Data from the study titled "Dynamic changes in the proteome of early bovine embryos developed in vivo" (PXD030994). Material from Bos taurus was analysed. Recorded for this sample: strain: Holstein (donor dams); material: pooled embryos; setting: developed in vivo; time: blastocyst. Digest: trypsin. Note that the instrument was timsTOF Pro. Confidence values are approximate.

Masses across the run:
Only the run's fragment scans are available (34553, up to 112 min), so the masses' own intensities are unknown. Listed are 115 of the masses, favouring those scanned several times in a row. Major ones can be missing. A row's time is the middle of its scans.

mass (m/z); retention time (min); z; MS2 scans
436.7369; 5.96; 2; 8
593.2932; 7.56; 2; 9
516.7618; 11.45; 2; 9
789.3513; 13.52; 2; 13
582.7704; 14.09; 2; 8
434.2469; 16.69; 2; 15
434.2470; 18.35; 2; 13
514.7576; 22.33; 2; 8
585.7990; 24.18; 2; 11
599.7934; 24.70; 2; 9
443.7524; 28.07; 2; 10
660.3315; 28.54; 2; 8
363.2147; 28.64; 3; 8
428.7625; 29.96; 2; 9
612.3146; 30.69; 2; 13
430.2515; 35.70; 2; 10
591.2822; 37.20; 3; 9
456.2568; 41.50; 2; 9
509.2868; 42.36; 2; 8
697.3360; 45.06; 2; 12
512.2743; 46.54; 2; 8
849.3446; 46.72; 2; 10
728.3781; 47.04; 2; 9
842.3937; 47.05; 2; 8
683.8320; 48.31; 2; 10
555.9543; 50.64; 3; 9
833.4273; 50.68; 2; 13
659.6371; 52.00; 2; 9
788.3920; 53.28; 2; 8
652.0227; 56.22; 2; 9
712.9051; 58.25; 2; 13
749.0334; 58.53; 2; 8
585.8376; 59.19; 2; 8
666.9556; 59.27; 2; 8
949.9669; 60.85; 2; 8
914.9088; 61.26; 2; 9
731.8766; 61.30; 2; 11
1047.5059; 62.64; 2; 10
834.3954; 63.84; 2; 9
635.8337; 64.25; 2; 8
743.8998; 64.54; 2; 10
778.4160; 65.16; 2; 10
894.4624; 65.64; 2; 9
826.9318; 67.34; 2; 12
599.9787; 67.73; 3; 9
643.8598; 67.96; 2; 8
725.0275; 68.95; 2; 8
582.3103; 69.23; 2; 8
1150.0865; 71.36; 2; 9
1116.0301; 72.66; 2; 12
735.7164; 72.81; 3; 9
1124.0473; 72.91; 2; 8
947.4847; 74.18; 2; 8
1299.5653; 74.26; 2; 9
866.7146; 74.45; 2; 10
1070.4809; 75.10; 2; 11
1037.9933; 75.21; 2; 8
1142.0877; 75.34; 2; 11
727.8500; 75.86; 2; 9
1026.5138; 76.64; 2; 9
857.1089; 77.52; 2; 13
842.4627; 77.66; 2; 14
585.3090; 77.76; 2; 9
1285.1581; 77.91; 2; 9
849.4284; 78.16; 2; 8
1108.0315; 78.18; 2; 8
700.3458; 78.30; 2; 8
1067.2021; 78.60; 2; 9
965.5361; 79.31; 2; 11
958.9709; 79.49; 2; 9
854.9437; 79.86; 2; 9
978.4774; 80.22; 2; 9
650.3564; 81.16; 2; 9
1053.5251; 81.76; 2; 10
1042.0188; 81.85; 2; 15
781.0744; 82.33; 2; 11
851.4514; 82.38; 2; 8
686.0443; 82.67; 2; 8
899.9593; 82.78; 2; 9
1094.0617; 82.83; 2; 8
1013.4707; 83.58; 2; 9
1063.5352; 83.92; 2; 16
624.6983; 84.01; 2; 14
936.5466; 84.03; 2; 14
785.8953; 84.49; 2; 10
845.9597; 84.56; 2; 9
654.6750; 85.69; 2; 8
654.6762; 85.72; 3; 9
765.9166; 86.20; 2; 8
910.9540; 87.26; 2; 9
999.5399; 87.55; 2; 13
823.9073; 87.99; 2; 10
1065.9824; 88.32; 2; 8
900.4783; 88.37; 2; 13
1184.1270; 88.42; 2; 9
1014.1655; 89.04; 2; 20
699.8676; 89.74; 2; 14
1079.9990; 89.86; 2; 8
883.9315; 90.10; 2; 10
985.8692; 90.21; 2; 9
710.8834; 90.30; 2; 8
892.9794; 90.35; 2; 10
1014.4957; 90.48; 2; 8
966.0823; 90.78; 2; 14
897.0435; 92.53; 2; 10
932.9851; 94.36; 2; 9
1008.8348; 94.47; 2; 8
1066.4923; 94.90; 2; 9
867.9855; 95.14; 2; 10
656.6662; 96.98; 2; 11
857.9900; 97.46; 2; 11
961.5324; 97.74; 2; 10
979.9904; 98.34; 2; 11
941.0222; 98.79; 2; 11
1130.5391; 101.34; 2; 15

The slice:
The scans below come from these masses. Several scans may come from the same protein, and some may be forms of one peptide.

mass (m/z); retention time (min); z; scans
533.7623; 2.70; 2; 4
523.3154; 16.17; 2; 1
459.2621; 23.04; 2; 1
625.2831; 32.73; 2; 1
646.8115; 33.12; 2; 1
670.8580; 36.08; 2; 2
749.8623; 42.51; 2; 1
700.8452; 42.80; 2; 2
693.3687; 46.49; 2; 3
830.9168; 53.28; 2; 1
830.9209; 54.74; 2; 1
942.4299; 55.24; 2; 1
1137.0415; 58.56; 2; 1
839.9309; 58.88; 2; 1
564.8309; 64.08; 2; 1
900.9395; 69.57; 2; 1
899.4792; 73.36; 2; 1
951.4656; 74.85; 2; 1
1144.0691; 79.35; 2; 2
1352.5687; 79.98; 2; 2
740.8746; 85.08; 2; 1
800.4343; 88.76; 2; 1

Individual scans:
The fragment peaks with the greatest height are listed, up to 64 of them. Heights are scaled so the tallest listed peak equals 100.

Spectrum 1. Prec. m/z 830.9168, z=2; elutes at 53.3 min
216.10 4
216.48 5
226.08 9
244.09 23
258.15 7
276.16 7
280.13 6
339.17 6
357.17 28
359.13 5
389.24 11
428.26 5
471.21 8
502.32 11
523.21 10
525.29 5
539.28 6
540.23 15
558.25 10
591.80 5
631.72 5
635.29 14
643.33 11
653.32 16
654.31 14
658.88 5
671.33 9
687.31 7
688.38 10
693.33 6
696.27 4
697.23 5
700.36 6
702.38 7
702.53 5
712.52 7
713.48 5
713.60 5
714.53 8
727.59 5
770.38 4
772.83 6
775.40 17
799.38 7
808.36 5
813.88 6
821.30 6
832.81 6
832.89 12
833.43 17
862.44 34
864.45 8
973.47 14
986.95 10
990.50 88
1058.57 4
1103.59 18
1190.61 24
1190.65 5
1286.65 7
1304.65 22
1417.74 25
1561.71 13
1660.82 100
Best candidate: NEINSIQSSEGLLEK
Assignment confidence: confident, 99%
From: Mediator of RNA polymerase II transcription subunit 17 (MED17, Q5BIR6)
Peak annotations: a2 (216.10), b2-H2O (226.08), b2 (244.09), y2-H2O (258.15), y2 (276.16), b3-H2O (339.17), b3 (357.17), y3 (389.24), b4 (471.21), y4 (502.32), b5-H2O (540.23), b5 (558.25), a6 (643.33), b6-H2O (653.32), b6-NH3 (654.31), b6 (671.33), y6 (688.38), y13-H2O^2+ (700.36), y7 (775.40), b7 (799.38), y8 (862.44), y9-NH3 (973.47), y9 (990.50), y10 (1103.59), y11 (1190.61), y12-H2O (1286.65), y12 (1304.65), y13 (1417.74), precursor (1660.82)

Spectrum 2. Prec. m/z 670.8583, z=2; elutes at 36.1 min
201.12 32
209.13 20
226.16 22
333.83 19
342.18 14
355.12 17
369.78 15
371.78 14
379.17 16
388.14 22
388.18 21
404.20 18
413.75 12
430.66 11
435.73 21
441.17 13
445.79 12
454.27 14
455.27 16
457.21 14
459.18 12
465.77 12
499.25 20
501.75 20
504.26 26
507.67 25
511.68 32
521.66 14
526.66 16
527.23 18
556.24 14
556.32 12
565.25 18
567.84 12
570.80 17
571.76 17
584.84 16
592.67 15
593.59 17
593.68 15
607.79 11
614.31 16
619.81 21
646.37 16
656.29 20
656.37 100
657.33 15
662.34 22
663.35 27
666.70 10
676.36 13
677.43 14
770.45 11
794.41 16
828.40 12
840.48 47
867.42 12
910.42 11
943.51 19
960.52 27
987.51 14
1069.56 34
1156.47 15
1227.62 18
Best candidate: LSANDAITTLHGK
Assignment confidence: confident, 99%
From: RNA-binding protein 45 (RBM45, A0AAF6DMI1)
Peak annotations: b2 (201.12), internal SAND (388.14), y4 (454.27), y11^2+ (570.80), y12^2+ (614.31), y6 (656.37), precursor-NH3^2+ (662.34), y8 (840.48), y10 (1069.56), y12 (1227.62)

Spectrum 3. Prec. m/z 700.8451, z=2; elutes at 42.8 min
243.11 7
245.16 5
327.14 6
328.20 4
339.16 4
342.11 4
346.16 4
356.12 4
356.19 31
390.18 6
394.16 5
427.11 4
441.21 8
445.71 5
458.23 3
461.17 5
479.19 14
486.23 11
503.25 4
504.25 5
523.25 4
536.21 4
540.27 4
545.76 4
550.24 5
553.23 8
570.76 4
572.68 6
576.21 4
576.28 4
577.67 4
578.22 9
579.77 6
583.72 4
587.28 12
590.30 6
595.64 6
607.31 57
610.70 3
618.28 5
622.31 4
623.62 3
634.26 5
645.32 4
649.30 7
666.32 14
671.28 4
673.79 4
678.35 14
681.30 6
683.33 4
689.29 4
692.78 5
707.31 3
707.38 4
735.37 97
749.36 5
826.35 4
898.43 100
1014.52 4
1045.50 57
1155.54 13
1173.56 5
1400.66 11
Best candidate: INQFYGAPTAYR
Assignment confidence: confident, 99%
From: Acetyl-coenzyme A synthetase (ACSS1, F1MQX0)
Peak annotations: a3 (328.20), b3-NH3 (339.16), b3 (356.19), internal NQF (390.18), y8-NH3^2+ (441.21), b4-NH3 (486.23), y9^2+ (523.25), internal NQFY (553.23), y10^2+ (587.28), y5 (607.31), b5-NH3 (649.30), b5 (666.32), y6 (678.35), y7 (735.37), y8 (898.43), y9 (1045.50), y10-H2O (1155.54), y10 (1173.56)

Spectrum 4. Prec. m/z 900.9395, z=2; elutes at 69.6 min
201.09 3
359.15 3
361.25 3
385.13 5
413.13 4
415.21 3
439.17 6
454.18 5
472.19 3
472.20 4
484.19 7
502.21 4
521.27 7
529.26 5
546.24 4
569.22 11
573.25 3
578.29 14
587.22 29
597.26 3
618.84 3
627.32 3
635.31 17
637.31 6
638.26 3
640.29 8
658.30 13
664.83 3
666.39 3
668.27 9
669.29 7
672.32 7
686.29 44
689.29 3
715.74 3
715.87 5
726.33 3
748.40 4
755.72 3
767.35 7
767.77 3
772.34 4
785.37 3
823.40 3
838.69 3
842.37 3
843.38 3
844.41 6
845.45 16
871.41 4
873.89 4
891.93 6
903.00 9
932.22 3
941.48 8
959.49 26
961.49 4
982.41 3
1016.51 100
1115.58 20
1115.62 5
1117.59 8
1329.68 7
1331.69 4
Best candidate: [Acetyl]-AAEGTDVVGGGPLGGC[Carbamidomethyl]LTK
Assignment confidence: confident, 99%
From: Ethanolamine kinase (CHKB, A0A3Q1MPV1)
Peak annotations: internal AEGT (359.15), y3 (361.25), b5-H2O (454.18), b5 (472.20), y4 (521.27), b6-H2O (569.22), y5 (578.29), b6 (587.22), y6 (635.31), a7 (658.30), b7-H2O (668.27), b7 (686.29), y15^2+ (715.87), y7 (748.40), b8-H2O (767.35), b8 (785.37), y18^2+ (844.41), y8 (845.45), precursor-H2O^2+ (891.93), y10-H2O (941.48), y10 (959.49), y11 (1016.51), y12 (1115.58), y14 (1329.68)

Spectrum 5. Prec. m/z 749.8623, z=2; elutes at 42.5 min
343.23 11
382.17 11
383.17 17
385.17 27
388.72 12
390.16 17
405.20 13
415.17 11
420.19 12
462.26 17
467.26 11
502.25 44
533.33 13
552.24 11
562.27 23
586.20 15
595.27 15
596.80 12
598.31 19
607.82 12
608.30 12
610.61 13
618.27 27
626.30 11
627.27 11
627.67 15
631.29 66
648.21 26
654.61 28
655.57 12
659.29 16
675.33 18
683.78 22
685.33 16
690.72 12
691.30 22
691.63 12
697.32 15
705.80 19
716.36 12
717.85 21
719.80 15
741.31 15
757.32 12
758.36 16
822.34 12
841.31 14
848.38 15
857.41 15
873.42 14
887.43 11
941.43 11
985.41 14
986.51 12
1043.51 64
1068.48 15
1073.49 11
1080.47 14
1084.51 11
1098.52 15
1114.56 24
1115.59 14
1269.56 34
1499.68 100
Best candidate: SPEAAGLELEPEEK
Assignment confidence: confident, 99%
From: PWWP domain containing 2A (PWWP2A, A0AAA9SK59)
Peak annotations: b4 (385.17), y3 (405.20), y4 (502.25), a7 (598.31), b7-H2O (608.30), b7 (626.30), y5 (631.29), y7 (873.42), y8 (986.51), y9 (1043.51), y10 (1114.56)

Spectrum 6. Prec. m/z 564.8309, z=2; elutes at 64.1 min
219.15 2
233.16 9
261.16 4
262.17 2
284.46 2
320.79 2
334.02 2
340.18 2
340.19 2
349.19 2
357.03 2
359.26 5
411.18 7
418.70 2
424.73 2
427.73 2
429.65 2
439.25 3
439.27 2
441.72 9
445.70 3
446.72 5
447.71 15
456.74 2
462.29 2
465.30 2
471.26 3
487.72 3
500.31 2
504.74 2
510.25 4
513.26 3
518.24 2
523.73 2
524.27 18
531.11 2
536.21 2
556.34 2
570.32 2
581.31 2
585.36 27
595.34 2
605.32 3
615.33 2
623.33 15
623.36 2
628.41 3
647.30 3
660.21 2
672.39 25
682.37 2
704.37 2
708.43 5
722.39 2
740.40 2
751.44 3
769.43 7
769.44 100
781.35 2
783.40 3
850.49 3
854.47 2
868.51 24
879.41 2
Best candidate: LFVPSPEIVK
Assignment confidence: confident, 99%
From: Polyribonucleotide nucleotidyltransferase 1, mitochondrial (PNPT1, A0AAA9T7E7)
Peak annotations: a2 (233.16), b2 (261.16), internal PEI (340.18), y3 (359.26), internal PSPE (411.18), internal PEIV (439.25), internal PSPEI (524.27), y5 (585.36), internal PSPEIV (623.33), y6 (672.39), y7 (769.44), y8-H2O (850.49), y8 (868.51)

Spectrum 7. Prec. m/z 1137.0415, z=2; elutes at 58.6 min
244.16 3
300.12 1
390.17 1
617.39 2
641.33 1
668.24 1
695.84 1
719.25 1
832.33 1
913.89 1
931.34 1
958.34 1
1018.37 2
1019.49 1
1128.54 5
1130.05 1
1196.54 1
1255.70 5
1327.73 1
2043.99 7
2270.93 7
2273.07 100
Best candidate: QTPSDSSEDAPPTTQNFIIPK
Assignment confidence: fairly confident, 90%
From: Serine/threonine-protein phosphatase 2A activator (PTPA, Q2KJ44)
Peak annotations: y2 (244.16), y5 (617.39), b8 (832.33), precursor-NH3^2+ (1128.54), y11 (1255.70), y19 (2043.99)

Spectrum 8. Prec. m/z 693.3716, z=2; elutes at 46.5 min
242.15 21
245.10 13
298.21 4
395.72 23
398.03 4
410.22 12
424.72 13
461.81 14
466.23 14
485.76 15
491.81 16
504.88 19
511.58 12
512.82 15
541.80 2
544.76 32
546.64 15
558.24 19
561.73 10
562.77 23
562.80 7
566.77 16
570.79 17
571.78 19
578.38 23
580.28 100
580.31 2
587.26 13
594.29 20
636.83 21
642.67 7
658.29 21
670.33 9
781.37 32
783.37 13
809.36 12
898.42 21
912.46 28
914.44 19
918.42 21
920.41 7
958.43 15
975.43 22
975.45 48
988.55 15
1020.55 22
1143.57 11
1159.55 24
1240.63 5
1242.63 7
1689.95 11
Best candidate: IIALGHSGFEVDK
Assignment confidence: confident, 99%
From: 5'-nucleotidase (NT5E, Q05927)
Peak annotations: b3 (298.21), y10^2+ (544.76), b11^2+ (562.80), y11^2+ (580.28), y12^2+ (636.83), y7 (781.37), y8 (918.42), y9 (975.45), y11 (1159.55)

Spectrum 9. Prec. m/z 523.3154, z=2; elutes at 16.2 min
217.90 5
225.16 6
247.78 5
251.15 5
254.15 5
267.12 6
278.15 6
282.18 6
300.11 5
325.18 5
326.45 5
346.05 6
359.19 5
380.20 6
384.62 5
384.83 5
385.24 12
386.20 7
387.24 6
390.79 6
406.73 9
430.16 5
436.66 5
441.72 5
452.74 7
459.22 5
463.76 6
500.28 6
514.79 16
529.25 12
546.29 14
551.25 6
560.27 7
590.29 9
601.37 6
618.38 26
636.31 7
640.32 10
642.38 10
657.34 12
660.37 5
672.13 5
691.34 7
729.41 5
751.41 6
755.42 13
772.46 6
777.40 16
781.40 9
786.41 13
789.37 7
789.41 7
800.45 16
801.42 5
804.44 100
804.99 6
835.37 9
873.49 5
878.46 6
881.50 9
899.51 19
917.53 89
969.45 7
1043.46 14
Best candidate: KLGEITGTVK
Assignment confidence: confident, 99%
From: Mitochondrial import inner membrane translocase subunit TIM44 (TIMM44, E1B844)
Peak annotations: b2-NH3 (225.16), b3-NH3 (282.18), internal TGTV (359.19), precursor-NH3^2+ (514.79), y6 (618.38), b6 (642.38), y7-H2O (729.41), a8 (772.46), y8-H2O (786.41), b8 (800.45), y8 (804.44), b9-H2O (881.50), b9 (899.51), y9 (917.53)

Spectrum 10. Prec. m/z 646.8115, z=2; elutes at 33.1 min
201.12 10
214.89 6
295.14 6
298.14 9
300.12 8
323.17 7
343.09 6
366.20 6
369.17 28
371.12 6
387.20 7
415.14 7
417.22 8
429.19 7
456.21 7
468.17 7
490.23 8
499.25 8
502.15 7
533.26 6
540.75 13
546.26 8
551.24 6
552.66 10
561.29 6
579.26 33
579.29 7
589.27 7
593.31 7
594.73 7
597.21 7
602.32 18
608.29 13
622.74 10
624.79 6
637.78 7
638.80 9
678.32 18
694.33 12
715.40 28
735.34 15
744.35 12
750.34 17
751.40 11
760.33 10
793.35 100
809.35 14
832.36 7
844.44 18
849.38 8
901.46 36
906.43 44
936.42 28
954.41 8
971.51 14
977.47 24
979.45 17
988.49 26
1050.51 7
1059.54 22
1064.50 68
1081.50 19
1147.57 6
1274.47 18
Best candidate: EVSALDVTEDSK
Assignment confidence: confident, 99%
From: AT-hook containing transcription factor 1 (AHCTF1, A0ABI0NZI5)
Peak annotations: a2 (201.12), b3-H2O (298.14), b4-H2O (369.17), y5 (579.26), y6 (678.32), y7 (793.35), y8 (906.43), y9 (977.47), y10 (1064.50)
Probably mixed in: FSASGELGNGNIK, 2+, precursor 647.32. Ions: y6 (602.32), y8 (844.44), y9 (901.46), y10 (988.49), y11 (1059.54)

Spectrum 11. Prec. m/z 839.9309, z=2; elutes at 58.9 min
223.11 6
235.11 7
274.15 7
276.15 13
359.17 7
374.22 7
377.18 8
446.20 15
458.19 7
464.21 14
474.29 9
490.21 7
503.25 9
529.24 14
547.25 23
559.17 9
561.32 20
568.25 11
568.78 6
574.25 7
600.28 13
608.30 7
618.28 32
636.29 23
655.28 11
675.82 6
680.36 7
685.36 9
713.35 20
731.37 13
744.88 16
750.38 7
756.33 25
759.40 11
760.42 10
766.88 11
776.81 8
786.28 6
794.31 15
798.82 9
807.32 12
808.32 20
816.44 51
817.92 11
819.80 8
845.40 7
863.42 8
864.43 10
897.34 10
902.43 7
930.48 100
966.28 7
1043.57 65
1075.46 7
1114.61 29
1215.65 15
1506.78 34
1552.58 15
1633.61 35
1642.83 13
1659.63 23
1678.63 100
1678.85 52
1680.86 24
Best candidate: ATFGSTAINGPTSLVDK
Assignment confidence: confident, 99%
From: Nuclear pore complex protein Nup50 (NUP50, A0AAA9TU20)
Peak annotations: b4-H2O (359.17), b4 (377.18), b5-H2O (446.20), b5 (464.21), y4 (474.29), b6-H2O (547.25), y5 (561.32), a7 (608.30), b7-H2O (618.28), b7 (636.29), y14^2+ (680.36), b8-H2O (731.37), y15-H2O^2+ (744.88), y8 (816.44), b9-H2O (845.40), b9 (863.42), b10-H2O (902.43), y9 (930.48), y10 (1043.57), y11 (1114.61), y12 (1215.65), y15 (1506.78), precursor (1678.85)

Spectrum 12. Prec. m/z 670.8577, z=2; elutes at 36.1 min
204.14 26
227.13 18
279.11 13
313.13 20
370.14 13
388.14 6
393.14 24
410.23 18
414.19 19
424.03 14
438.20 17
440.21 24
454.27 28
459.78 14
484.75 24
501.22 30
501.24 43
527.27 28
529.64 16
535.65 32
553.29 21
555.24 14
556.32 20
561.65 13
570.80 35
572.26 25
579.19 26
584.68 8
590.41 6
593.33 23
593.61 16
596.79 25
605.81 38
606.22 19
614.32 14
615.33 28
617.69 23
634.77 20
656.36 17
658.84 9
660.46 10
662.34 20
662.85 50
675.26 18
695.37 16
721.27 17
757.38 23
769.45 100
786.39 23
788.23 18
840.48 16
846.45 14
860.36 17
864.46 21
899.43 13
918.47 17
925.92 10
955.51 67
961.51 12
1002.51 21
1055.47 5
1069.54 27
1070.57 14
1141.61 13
Same precursor as scan 2 and at about the same time. The peaks in common include that scan's y4, y6, y8, y10, y11^2+ and y12^2+.
Best candidate: LSANDAITTLHGK
Assignment confidence: confident, 99%
From: RNA-binding protein 45 (RBM45, A0AAF6DMI1)
Peak annotations: y2 (204.14), internal SAND (388.14), internal NDAI (414.19), y4 (454.27), b5 (501.22), b6-NH3 (555.24), y11^2+ (570.80), b6 (572.26), y12-NH3^2+ (605.81), y12^2+ (614.32), y6 (656.36), precursor-NH3^2+ (662.34), y7 (769.45), b8 (786.39), y8 (840.48), y9 (955.51), y10 (1069.54)

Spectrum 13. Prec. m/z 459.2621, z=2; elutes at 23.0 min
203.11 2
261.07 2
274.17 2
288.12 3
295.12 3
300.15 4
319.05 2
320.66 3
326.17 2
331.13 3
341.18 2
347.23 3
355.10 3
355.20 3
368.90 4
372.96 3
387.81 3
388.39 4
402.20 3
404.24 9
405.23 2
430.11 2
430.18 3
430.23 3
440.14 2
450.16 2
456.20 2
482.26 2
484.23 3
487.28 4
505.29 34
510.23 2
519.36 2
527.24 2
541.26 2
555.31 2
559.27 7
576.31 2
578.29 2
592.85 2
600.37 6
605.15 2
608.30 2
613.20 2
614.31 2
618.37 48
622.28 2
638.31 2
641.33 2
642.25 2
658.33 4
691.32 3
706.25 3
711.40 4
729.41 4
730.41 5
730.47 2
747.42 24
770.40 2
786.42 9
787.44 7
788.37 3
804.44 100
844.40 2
Best candidate: LGEITGTVK
Assignment confidence: fairly confident, 90%
From: Mitochondrial import inner membrane translocase subunit TIM44 (TIMM44, E1B844)
Peak annotations: b3 (300.15), y3 (347.23), y4 (404.24), y5-H2O (487.28), y5 (505.29), y6-H2O (600.37), y6 (618.37), y7-H2O (729.41), y7 (747.42), y8-H2O (786.42), y8 (804.44)

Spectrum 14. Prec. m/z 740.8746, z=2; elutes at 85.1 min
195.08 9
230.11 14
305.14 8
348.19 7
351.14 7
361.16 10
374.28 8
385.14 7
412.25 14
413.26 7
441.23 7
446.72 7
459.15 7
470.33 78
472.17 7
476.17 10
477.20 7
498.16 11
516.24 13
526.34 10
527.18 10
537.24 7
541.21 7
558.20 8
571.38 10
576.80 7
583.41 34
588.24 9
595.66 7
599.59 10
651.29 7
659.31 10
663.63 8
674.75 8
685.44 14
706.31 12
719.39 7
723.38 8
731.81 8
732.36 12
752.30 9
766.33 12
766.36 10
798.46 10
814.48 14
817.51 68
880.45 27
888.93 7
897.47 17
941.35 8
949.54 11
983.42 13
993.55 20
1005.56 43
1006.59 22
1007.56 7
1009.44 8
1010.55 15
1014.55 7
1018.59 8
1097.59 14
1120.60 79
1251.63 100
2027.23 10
Best candidate: TQMDGMSFLPILK
Assignment confidence: confident, 99%
From: N-acetylglucosamine-6-sulfatase (GNS, Q1LZH9)
Peak annotations: b2 (230.11), internal SFL (348.19), b3 (361.16), b4-NH3 (459.15), y4 (470.33), b4 (476.17), y5 (583.41), precursor-NH3^2+ (732.36), y7 (817.51), y9 (1005.56), y10 (1120.60), y11 (1251.63)

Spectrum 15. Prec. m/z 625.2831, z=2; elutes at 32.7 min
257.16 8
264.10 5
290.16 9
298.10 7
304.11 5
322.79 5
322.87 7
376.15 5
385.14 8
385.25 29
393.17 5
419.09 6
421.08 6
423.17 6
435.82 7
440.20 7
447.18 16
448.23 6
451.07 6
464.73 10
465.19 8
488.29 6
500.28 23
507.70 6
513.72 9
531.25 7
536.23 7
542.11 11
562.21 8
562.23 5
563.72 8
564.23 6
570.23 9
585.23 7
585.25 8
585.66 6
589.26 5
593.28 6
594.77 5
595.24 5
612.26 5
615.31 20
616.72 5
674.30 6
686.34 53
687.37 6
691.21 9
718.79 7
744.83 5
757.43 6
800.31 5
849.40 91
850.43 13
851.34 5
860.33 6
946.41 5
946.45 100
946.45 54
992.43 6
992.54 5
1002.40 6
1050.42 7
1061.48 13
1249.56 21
Best candidate: TSDPYADDPIR
Assignment confidence: confident, 99%
From: Sulfite oxidase, mitochondrial (SUOX, Q3MHX0)
Peak annotations: b3 (304.11), internal DPY (376.15), y3 (385.25), internal DPYA (447.18), y8-H2O^2+ (464.73), y4 (500.28), y9^2+ (531.25), a5 (536.23), internal PYADD (562.21), b5 (564.23), y5 (615.31), y6 (686.34), y7 (849.40), y8 (946.45), y9 (1061.48), precursor (1249.56)

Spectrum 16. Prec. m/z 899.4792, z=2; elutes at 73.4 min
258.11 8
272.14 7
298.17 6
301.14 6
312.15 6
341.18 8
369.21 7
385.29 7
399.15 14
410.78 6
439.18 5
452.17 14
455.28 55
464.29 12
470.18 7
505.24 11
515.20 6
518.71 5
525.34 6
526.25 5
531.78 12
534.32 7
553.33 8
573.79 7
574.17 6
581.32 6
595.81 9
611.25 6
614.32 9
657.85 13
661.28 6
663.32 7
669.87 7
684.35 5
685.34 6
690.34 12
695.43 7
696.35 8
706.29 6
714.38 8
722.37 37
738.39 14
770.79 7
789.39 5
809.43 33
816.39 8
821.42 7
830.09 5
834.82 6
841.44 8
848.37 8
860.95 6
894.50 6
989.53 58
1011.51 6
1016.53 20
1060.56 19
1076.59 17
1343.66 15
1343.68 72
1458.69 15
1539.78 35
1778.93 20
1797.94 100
Best candidate: LLLDPGEAPAVPVYSEK
Assignment confidence: fairly confident, 90%
From: NFATC2-interacting protein (NFATC2IP, F6QF17)
Peak annotations: internal DPGE (399.15), b4 (455.28), y4 (526.25), b5-H2O (534.32), y6 (722.37), b7 (738.39), b8 (809.43), y7 (821.42), y9 (989.53), y10 (1060.56), b11 (1076.59), y13 (1343.68), y14 (1458.69), precursor (1797.94)

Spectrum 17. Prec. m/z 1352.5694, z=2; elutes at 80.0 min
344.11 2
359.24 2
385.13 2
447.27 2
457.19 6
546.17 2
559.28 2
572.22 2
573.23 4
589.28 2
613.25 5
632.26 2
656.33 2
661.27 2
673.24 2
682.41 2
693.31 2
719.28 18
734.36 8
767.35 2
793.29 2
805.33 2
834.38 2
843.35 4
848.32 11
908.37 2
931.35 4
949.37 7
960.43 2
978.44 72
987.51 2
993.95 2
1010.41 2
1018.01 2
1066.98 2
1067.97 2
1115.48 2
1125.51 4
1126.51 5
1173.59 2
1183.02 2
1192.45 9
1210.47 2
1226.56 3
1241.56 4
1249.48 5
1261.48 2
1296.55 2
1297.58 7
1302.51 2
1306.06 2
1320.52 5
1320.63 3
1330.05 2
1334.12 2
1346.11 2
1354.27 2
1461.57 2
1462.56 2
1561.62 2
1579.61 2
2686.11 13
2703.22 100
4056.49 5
Best candidate: [Acetyl]-ADDLDFETGDAGASATFPM[Oxidation]QC[Carbamidomethyl]SALR
Assignment confidence: confident, 99%
From: Eukaryotic translation initiation factor 5A-1 (EIF5A, Q6EWQ7)
Peak annotations: b3 (344.11), y3 (359.24), b4 (457.19), b5 (572.22), y5-NH3 (589.28), b6 (719.28), y6 (734.36), b7 (848.32), b8-H2O (931.35), b8 (949.37), y8-H2O (960.43), y8 (978.44), y20^2+ (1066.98), y21-H2O^2+ (1115.48), y9 (1125.51), y9 iso1 (1126.51), b11 (1192.45), y10 (1226.56), b12 (1249.48), y11 (1297.58), b13-H2O (1302.51), b13 (1320.52), y12-CH4SO (1320.63), b16-H2O (1561.62), b16 (1579.61)

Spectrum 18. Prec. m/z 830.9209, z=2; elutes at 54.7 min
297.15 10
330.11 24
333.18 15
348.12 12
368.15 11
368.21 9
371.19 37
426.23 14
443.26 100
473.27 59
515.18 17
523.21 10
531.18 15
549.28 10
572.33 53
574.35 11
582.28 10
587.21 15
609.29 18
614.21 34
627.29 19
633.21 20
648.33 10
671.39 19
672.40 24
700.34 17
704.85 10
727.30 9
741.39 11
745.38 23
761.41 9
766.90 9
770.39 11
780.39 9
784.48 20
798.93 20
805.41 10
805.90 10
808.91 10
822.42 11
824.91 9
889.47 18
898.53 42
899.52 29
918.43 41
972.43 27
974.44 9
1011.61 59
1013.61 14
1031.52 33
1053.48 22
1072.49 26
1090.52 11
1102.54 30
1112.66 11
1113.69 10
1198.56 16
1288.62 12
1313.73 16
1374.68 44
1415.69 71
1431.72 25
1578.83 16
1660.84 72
Best candidate: EM[Oxidation]ANSTLNLVVTGAPK
Assignment confidence: fairly confident, 90%
From: Polyribonucleotide nucleotidyltransferase 1, mitochondrial (PNPT1, A0AAA9T7E7)
Peak annotations: b3-H2O (330.11), b3 (348.12), y5 (473.27), b5-H2O (531.18), y6 (572.33), b6-NH3 (633.21), y8 (784.48), y9 (898.53), b9-H2O (972.43), y10 (1011.61), b10-NH3 (1072.49), y11 (1112.66), y13 (1313.73), precursor (1660.84)

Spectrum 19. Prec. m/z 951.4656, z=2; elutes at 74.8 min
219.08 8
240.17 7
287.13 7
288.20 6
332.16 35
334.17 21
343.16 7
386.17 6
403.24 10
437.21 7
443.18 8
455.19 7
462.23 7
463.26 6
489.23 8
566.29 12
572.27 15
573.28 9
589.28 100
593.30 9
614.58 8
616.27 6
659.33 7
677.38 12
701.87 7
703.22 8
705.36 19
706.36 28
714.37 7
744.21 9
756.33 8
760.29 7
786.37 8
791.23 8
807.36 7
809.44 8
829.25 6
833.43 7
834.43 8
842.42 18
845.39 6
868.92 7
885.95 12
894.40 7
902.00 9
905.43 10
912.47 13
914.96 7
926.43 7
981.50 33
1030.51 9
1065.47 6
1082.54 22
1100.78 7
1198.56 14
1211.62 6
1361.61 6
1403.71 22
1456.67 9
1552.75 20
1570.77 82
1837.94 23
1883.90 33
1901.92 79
Best candidate: AM[Oxidation]LPLYDTGSGTIYDLR
Assignment confidence: fairly confident, 90%
From: D-glucuronyl C5-epimerase (GLCE, O18756)
Peak annotations: b2 (219.08), y2 (288.20), b3 (332.16), internal PLYD (489.23), y4 (566.29), b6 (705.36), y15-H2O^2+ (833.43), y15^2+ (842.42), y9 (981.50), y10 (1082.54), y13-NH3 (1456.67), y14-H2O (1552.75), y14 (1570.77), precursor (1901.92)

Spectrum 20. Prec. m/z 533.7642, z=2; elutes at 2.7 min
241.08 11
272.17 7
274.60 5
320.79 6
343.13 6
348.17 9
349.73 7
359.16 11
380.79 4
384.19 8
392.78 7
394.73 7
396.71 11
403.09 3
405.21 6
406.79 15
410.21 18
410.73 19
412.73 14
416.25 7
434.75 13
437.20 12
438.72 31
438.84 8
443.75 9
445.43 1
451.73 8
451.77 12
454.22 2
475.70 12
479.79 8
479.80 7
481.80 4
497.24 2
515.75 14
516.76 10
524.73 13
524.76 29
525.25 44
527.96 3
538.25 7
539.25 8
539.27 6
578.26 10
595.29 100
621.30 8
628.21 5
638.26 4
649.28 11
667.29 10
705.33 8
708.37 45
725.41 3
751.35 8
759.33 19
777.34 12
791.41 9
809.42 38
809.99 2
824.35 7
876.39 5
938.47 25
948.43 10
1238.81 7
Best candidate: QETLGHEPR
Assignment confidence: confident, 99%
From: RNA-binding protein 45 (RBM45, A0AAF6DMI1)
Peak annotations: b2-NH3 (241.08), y2 (272.17), b3 (359.16), y3-NH3 (384.19), y7^2+ (405.21), b4-H2O (454.22), precursor-H2O^2+ (524.76), precursor-NH3^2+ (525.25), y5-NH3 (578.26), y5 (595.29), b6-NH3 (649.28), y6 (708.37), b7-H2O (777.34), y7-H2O (791.41), y7 (809.42), y8 (938.47)

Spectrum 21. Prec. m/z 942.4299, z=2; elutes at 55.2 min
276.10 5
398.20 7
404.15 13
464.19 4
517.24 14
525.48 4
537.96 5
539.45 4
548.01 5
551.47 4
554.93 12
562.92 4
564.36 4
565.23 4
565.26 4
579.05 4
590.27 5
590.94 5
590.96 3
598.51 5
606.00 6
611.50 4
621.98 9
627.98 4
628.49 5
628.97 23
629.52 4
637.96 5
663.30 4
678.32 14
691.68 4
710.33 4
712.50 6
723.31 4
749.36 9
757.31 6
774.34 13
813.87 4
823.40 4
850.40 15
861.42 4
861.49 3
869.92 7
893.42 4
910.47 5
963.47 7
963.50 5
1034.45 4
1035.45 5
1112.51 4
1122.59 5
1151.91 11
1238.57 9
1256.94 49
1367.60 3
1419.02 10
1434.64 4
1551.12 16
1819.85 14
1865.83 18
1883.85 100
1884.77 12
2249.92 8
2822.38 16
Best candidate: M[Oxidation]QQLEQM[Dioxidation]LTALDQMR
Assignment confidence: doubtful, 30%
Alternatives: M[Oxidation]QQLEQMLTALDQM[Dioxidation]R - doubtful, 10%
Too few site-determining ions to place the modification firmly.
From: Signal transducer and activator of transcription 3 (STAT3, P61635), if the peptide is right
Peak annotations for the first candidate: b2 (276.10), b3 (404.15), b4 (517.24), b6-CH4SO (710.33), b6-NH3 (757.31), b6 (774.34), y10 (1238.57), y11 (1367.60), precursor (1883.85)

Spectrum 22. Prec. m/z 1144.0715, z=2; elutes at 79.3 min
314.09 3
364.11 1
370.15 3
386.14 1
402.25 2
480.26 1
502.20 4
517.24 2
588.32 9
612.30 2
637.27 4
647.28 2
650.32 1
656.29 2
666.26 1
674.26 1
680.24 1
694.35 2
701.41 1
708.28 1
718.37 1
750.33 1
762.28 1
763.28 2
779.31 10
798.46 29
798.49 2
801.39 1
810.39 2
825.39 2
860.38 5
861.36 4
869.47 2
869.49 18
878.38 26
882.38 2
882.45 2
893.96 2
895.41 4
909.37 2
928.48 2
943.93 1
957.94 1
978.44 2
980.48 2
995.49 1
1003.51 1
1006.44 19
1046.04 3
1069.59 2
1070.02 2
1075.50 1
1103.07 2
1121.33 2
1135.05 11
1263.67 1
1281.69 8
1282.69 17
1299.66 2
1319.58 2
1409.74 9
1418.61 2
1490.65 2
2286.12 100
Best candidate: AVDESYNVQPDTVAPIWNLR
Assignment confidence: fairly confident, 90%
From: Sulfite oxidase, mitochondrial (SUOX, Q3MHX0)
Peak annotations: y3 (402.25), b5 (502.20), y4 (588.32), y5 (701.41), b7-NH3 (762.28), b7 (779.31), y6 (798.46), b8-H2O (860.38), b8-NH3 (861.36), y7 (869.49), b8 (878.38), y16-NH3^2+ (928.48), a9 (978.44), b9 (1006.44), y9 (1069.59), precursor-H2O^2+ (1135.05), y11-H2O (1263.67), y11 (1281.69), b12 (1319.58), y12 (1409.74)

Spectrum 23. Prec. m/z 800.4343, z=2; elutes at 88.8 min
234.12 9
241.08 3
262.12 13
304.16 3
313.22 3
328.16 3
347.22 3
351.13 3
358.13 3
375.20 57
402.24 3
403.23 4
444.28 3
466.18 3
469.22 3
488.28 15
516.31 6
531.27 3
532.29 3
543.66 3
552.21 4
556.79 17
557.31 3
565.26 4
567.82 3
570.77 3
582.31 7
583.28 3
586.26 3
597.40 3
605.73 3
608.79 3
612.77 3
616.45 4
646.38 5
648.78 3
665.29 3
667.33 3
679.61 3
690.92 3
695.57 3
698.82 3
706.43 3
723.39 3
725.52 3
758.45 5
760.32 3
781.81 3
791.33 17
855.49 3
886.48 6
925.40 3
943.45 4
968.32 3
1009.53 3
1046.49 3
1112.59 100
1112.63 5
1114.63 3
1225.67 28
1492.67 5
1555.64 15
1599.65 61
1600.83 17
Best candidate: NFILPEEIIQEVR
Assignment confidence: fairly confident, 90%
From: MRG domain binding protein (MRGBP, E1BHM1)
Peak annotations: a2 (234.12), b2 (262.12), b3 (375.20), y3 (403.23), internal LPEE (469.22), b4 (488.28), y9^2+ (556.79), internal PEEII (582.31), y7 (886.48), y9 (1112.59), y10 (1225.67)

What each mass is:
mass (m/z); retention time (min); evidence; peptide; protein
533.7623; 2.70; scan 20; QETLGHEPR; RBM45
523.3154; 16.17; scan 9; KLGEITGTVK; TIMM44
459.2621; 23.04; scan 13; LGEITGTVK; TIMM44
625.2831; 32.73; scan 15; TSDPYADDPIR; SUOX
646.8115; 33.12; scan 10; EVSALDVTEDSK; AHCTF1
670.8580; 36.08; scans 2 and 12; LSANDAITTLHGK; RBM45
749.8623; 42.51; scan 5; SPEAAGLELEPEEK; PWWP2A
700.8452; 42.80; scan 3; INQFYGAPTAYR; ACSS1
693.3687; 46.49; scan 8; IIALGHSGFEVDK; NT5E
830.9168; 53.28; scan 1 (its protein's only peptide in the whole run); NEINSIQSSEGLLEK; MED17 (rests on one peptide)
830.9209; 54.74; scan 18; EM[Oxidation]ANSTLNLVVTGAPK; PNPT1
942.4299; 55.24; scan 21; M[Oxidation]QQLEQM[Dioxidation]LTALDQMR (only a guess); STAT3, if the peptide is right
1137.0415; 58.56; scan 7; QTPSDSSEDAPPTTQNFIIPK; PTPA
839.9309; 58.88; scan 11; ATFGSTAINGPTSLVDK; NUP50
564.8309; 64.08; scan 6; LFVPSPEIVK; PNPT1
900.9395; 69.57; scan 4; [Acetyl]-AAEGTDVVGGGPLGGC[Carbamidomethyl]LTK; CHKB
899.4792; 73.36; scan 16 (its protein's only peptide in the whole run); LLLDPGEAPAVPVYSEK; NFATC2IP (rests on one peptide)
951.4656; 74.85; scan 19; AM[Oxidation]LPLYDTGSGTIYDLR; GLCE
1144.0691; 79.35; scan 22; AVDESYNVQPDTVAPIWNLR; SUOX
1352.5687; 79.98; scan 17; [Acetyl]-ADDLDFETGDAGASATFPM[Oxidation]QC[Carbamidomethyl]SALR; EIF5A
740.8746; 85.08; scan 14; TQMDGMSFLPILK; GNS
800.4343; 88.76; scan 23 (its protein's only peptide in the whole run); NFILPEEIIQEVR; MRGBP (rests on one peptide)

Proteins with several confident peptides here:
- Scans 2, 12 and 20: 2 peptides of RNA-binding protein 45 (RBM45, A0AAF6DMI1). These scans cover residues 309-317 and 535-547 of its 573 residues.
- Scans 6 and 18: 2 peptides of Polyribonucleotide nucleotidyltransferase 1, mitochondrial (PNPT1, A0AAA9T7E7). These scans cover residues 195-210 and 263-272 of its 770 residues.
- Scans 9 and 13: 2 peptides of Mitochondrial import inner membrane translocase subunit TIM44 (TIMM44, E1B844). These scans cover residues 123-132 of its 459 residues.
- Scans 15 and 22: 2 peptides of Sulfite oxidase, mitochondrial (SUOX, Q3MHX0). These scans cover residues 174-184 and 512-531 of its 547 residues.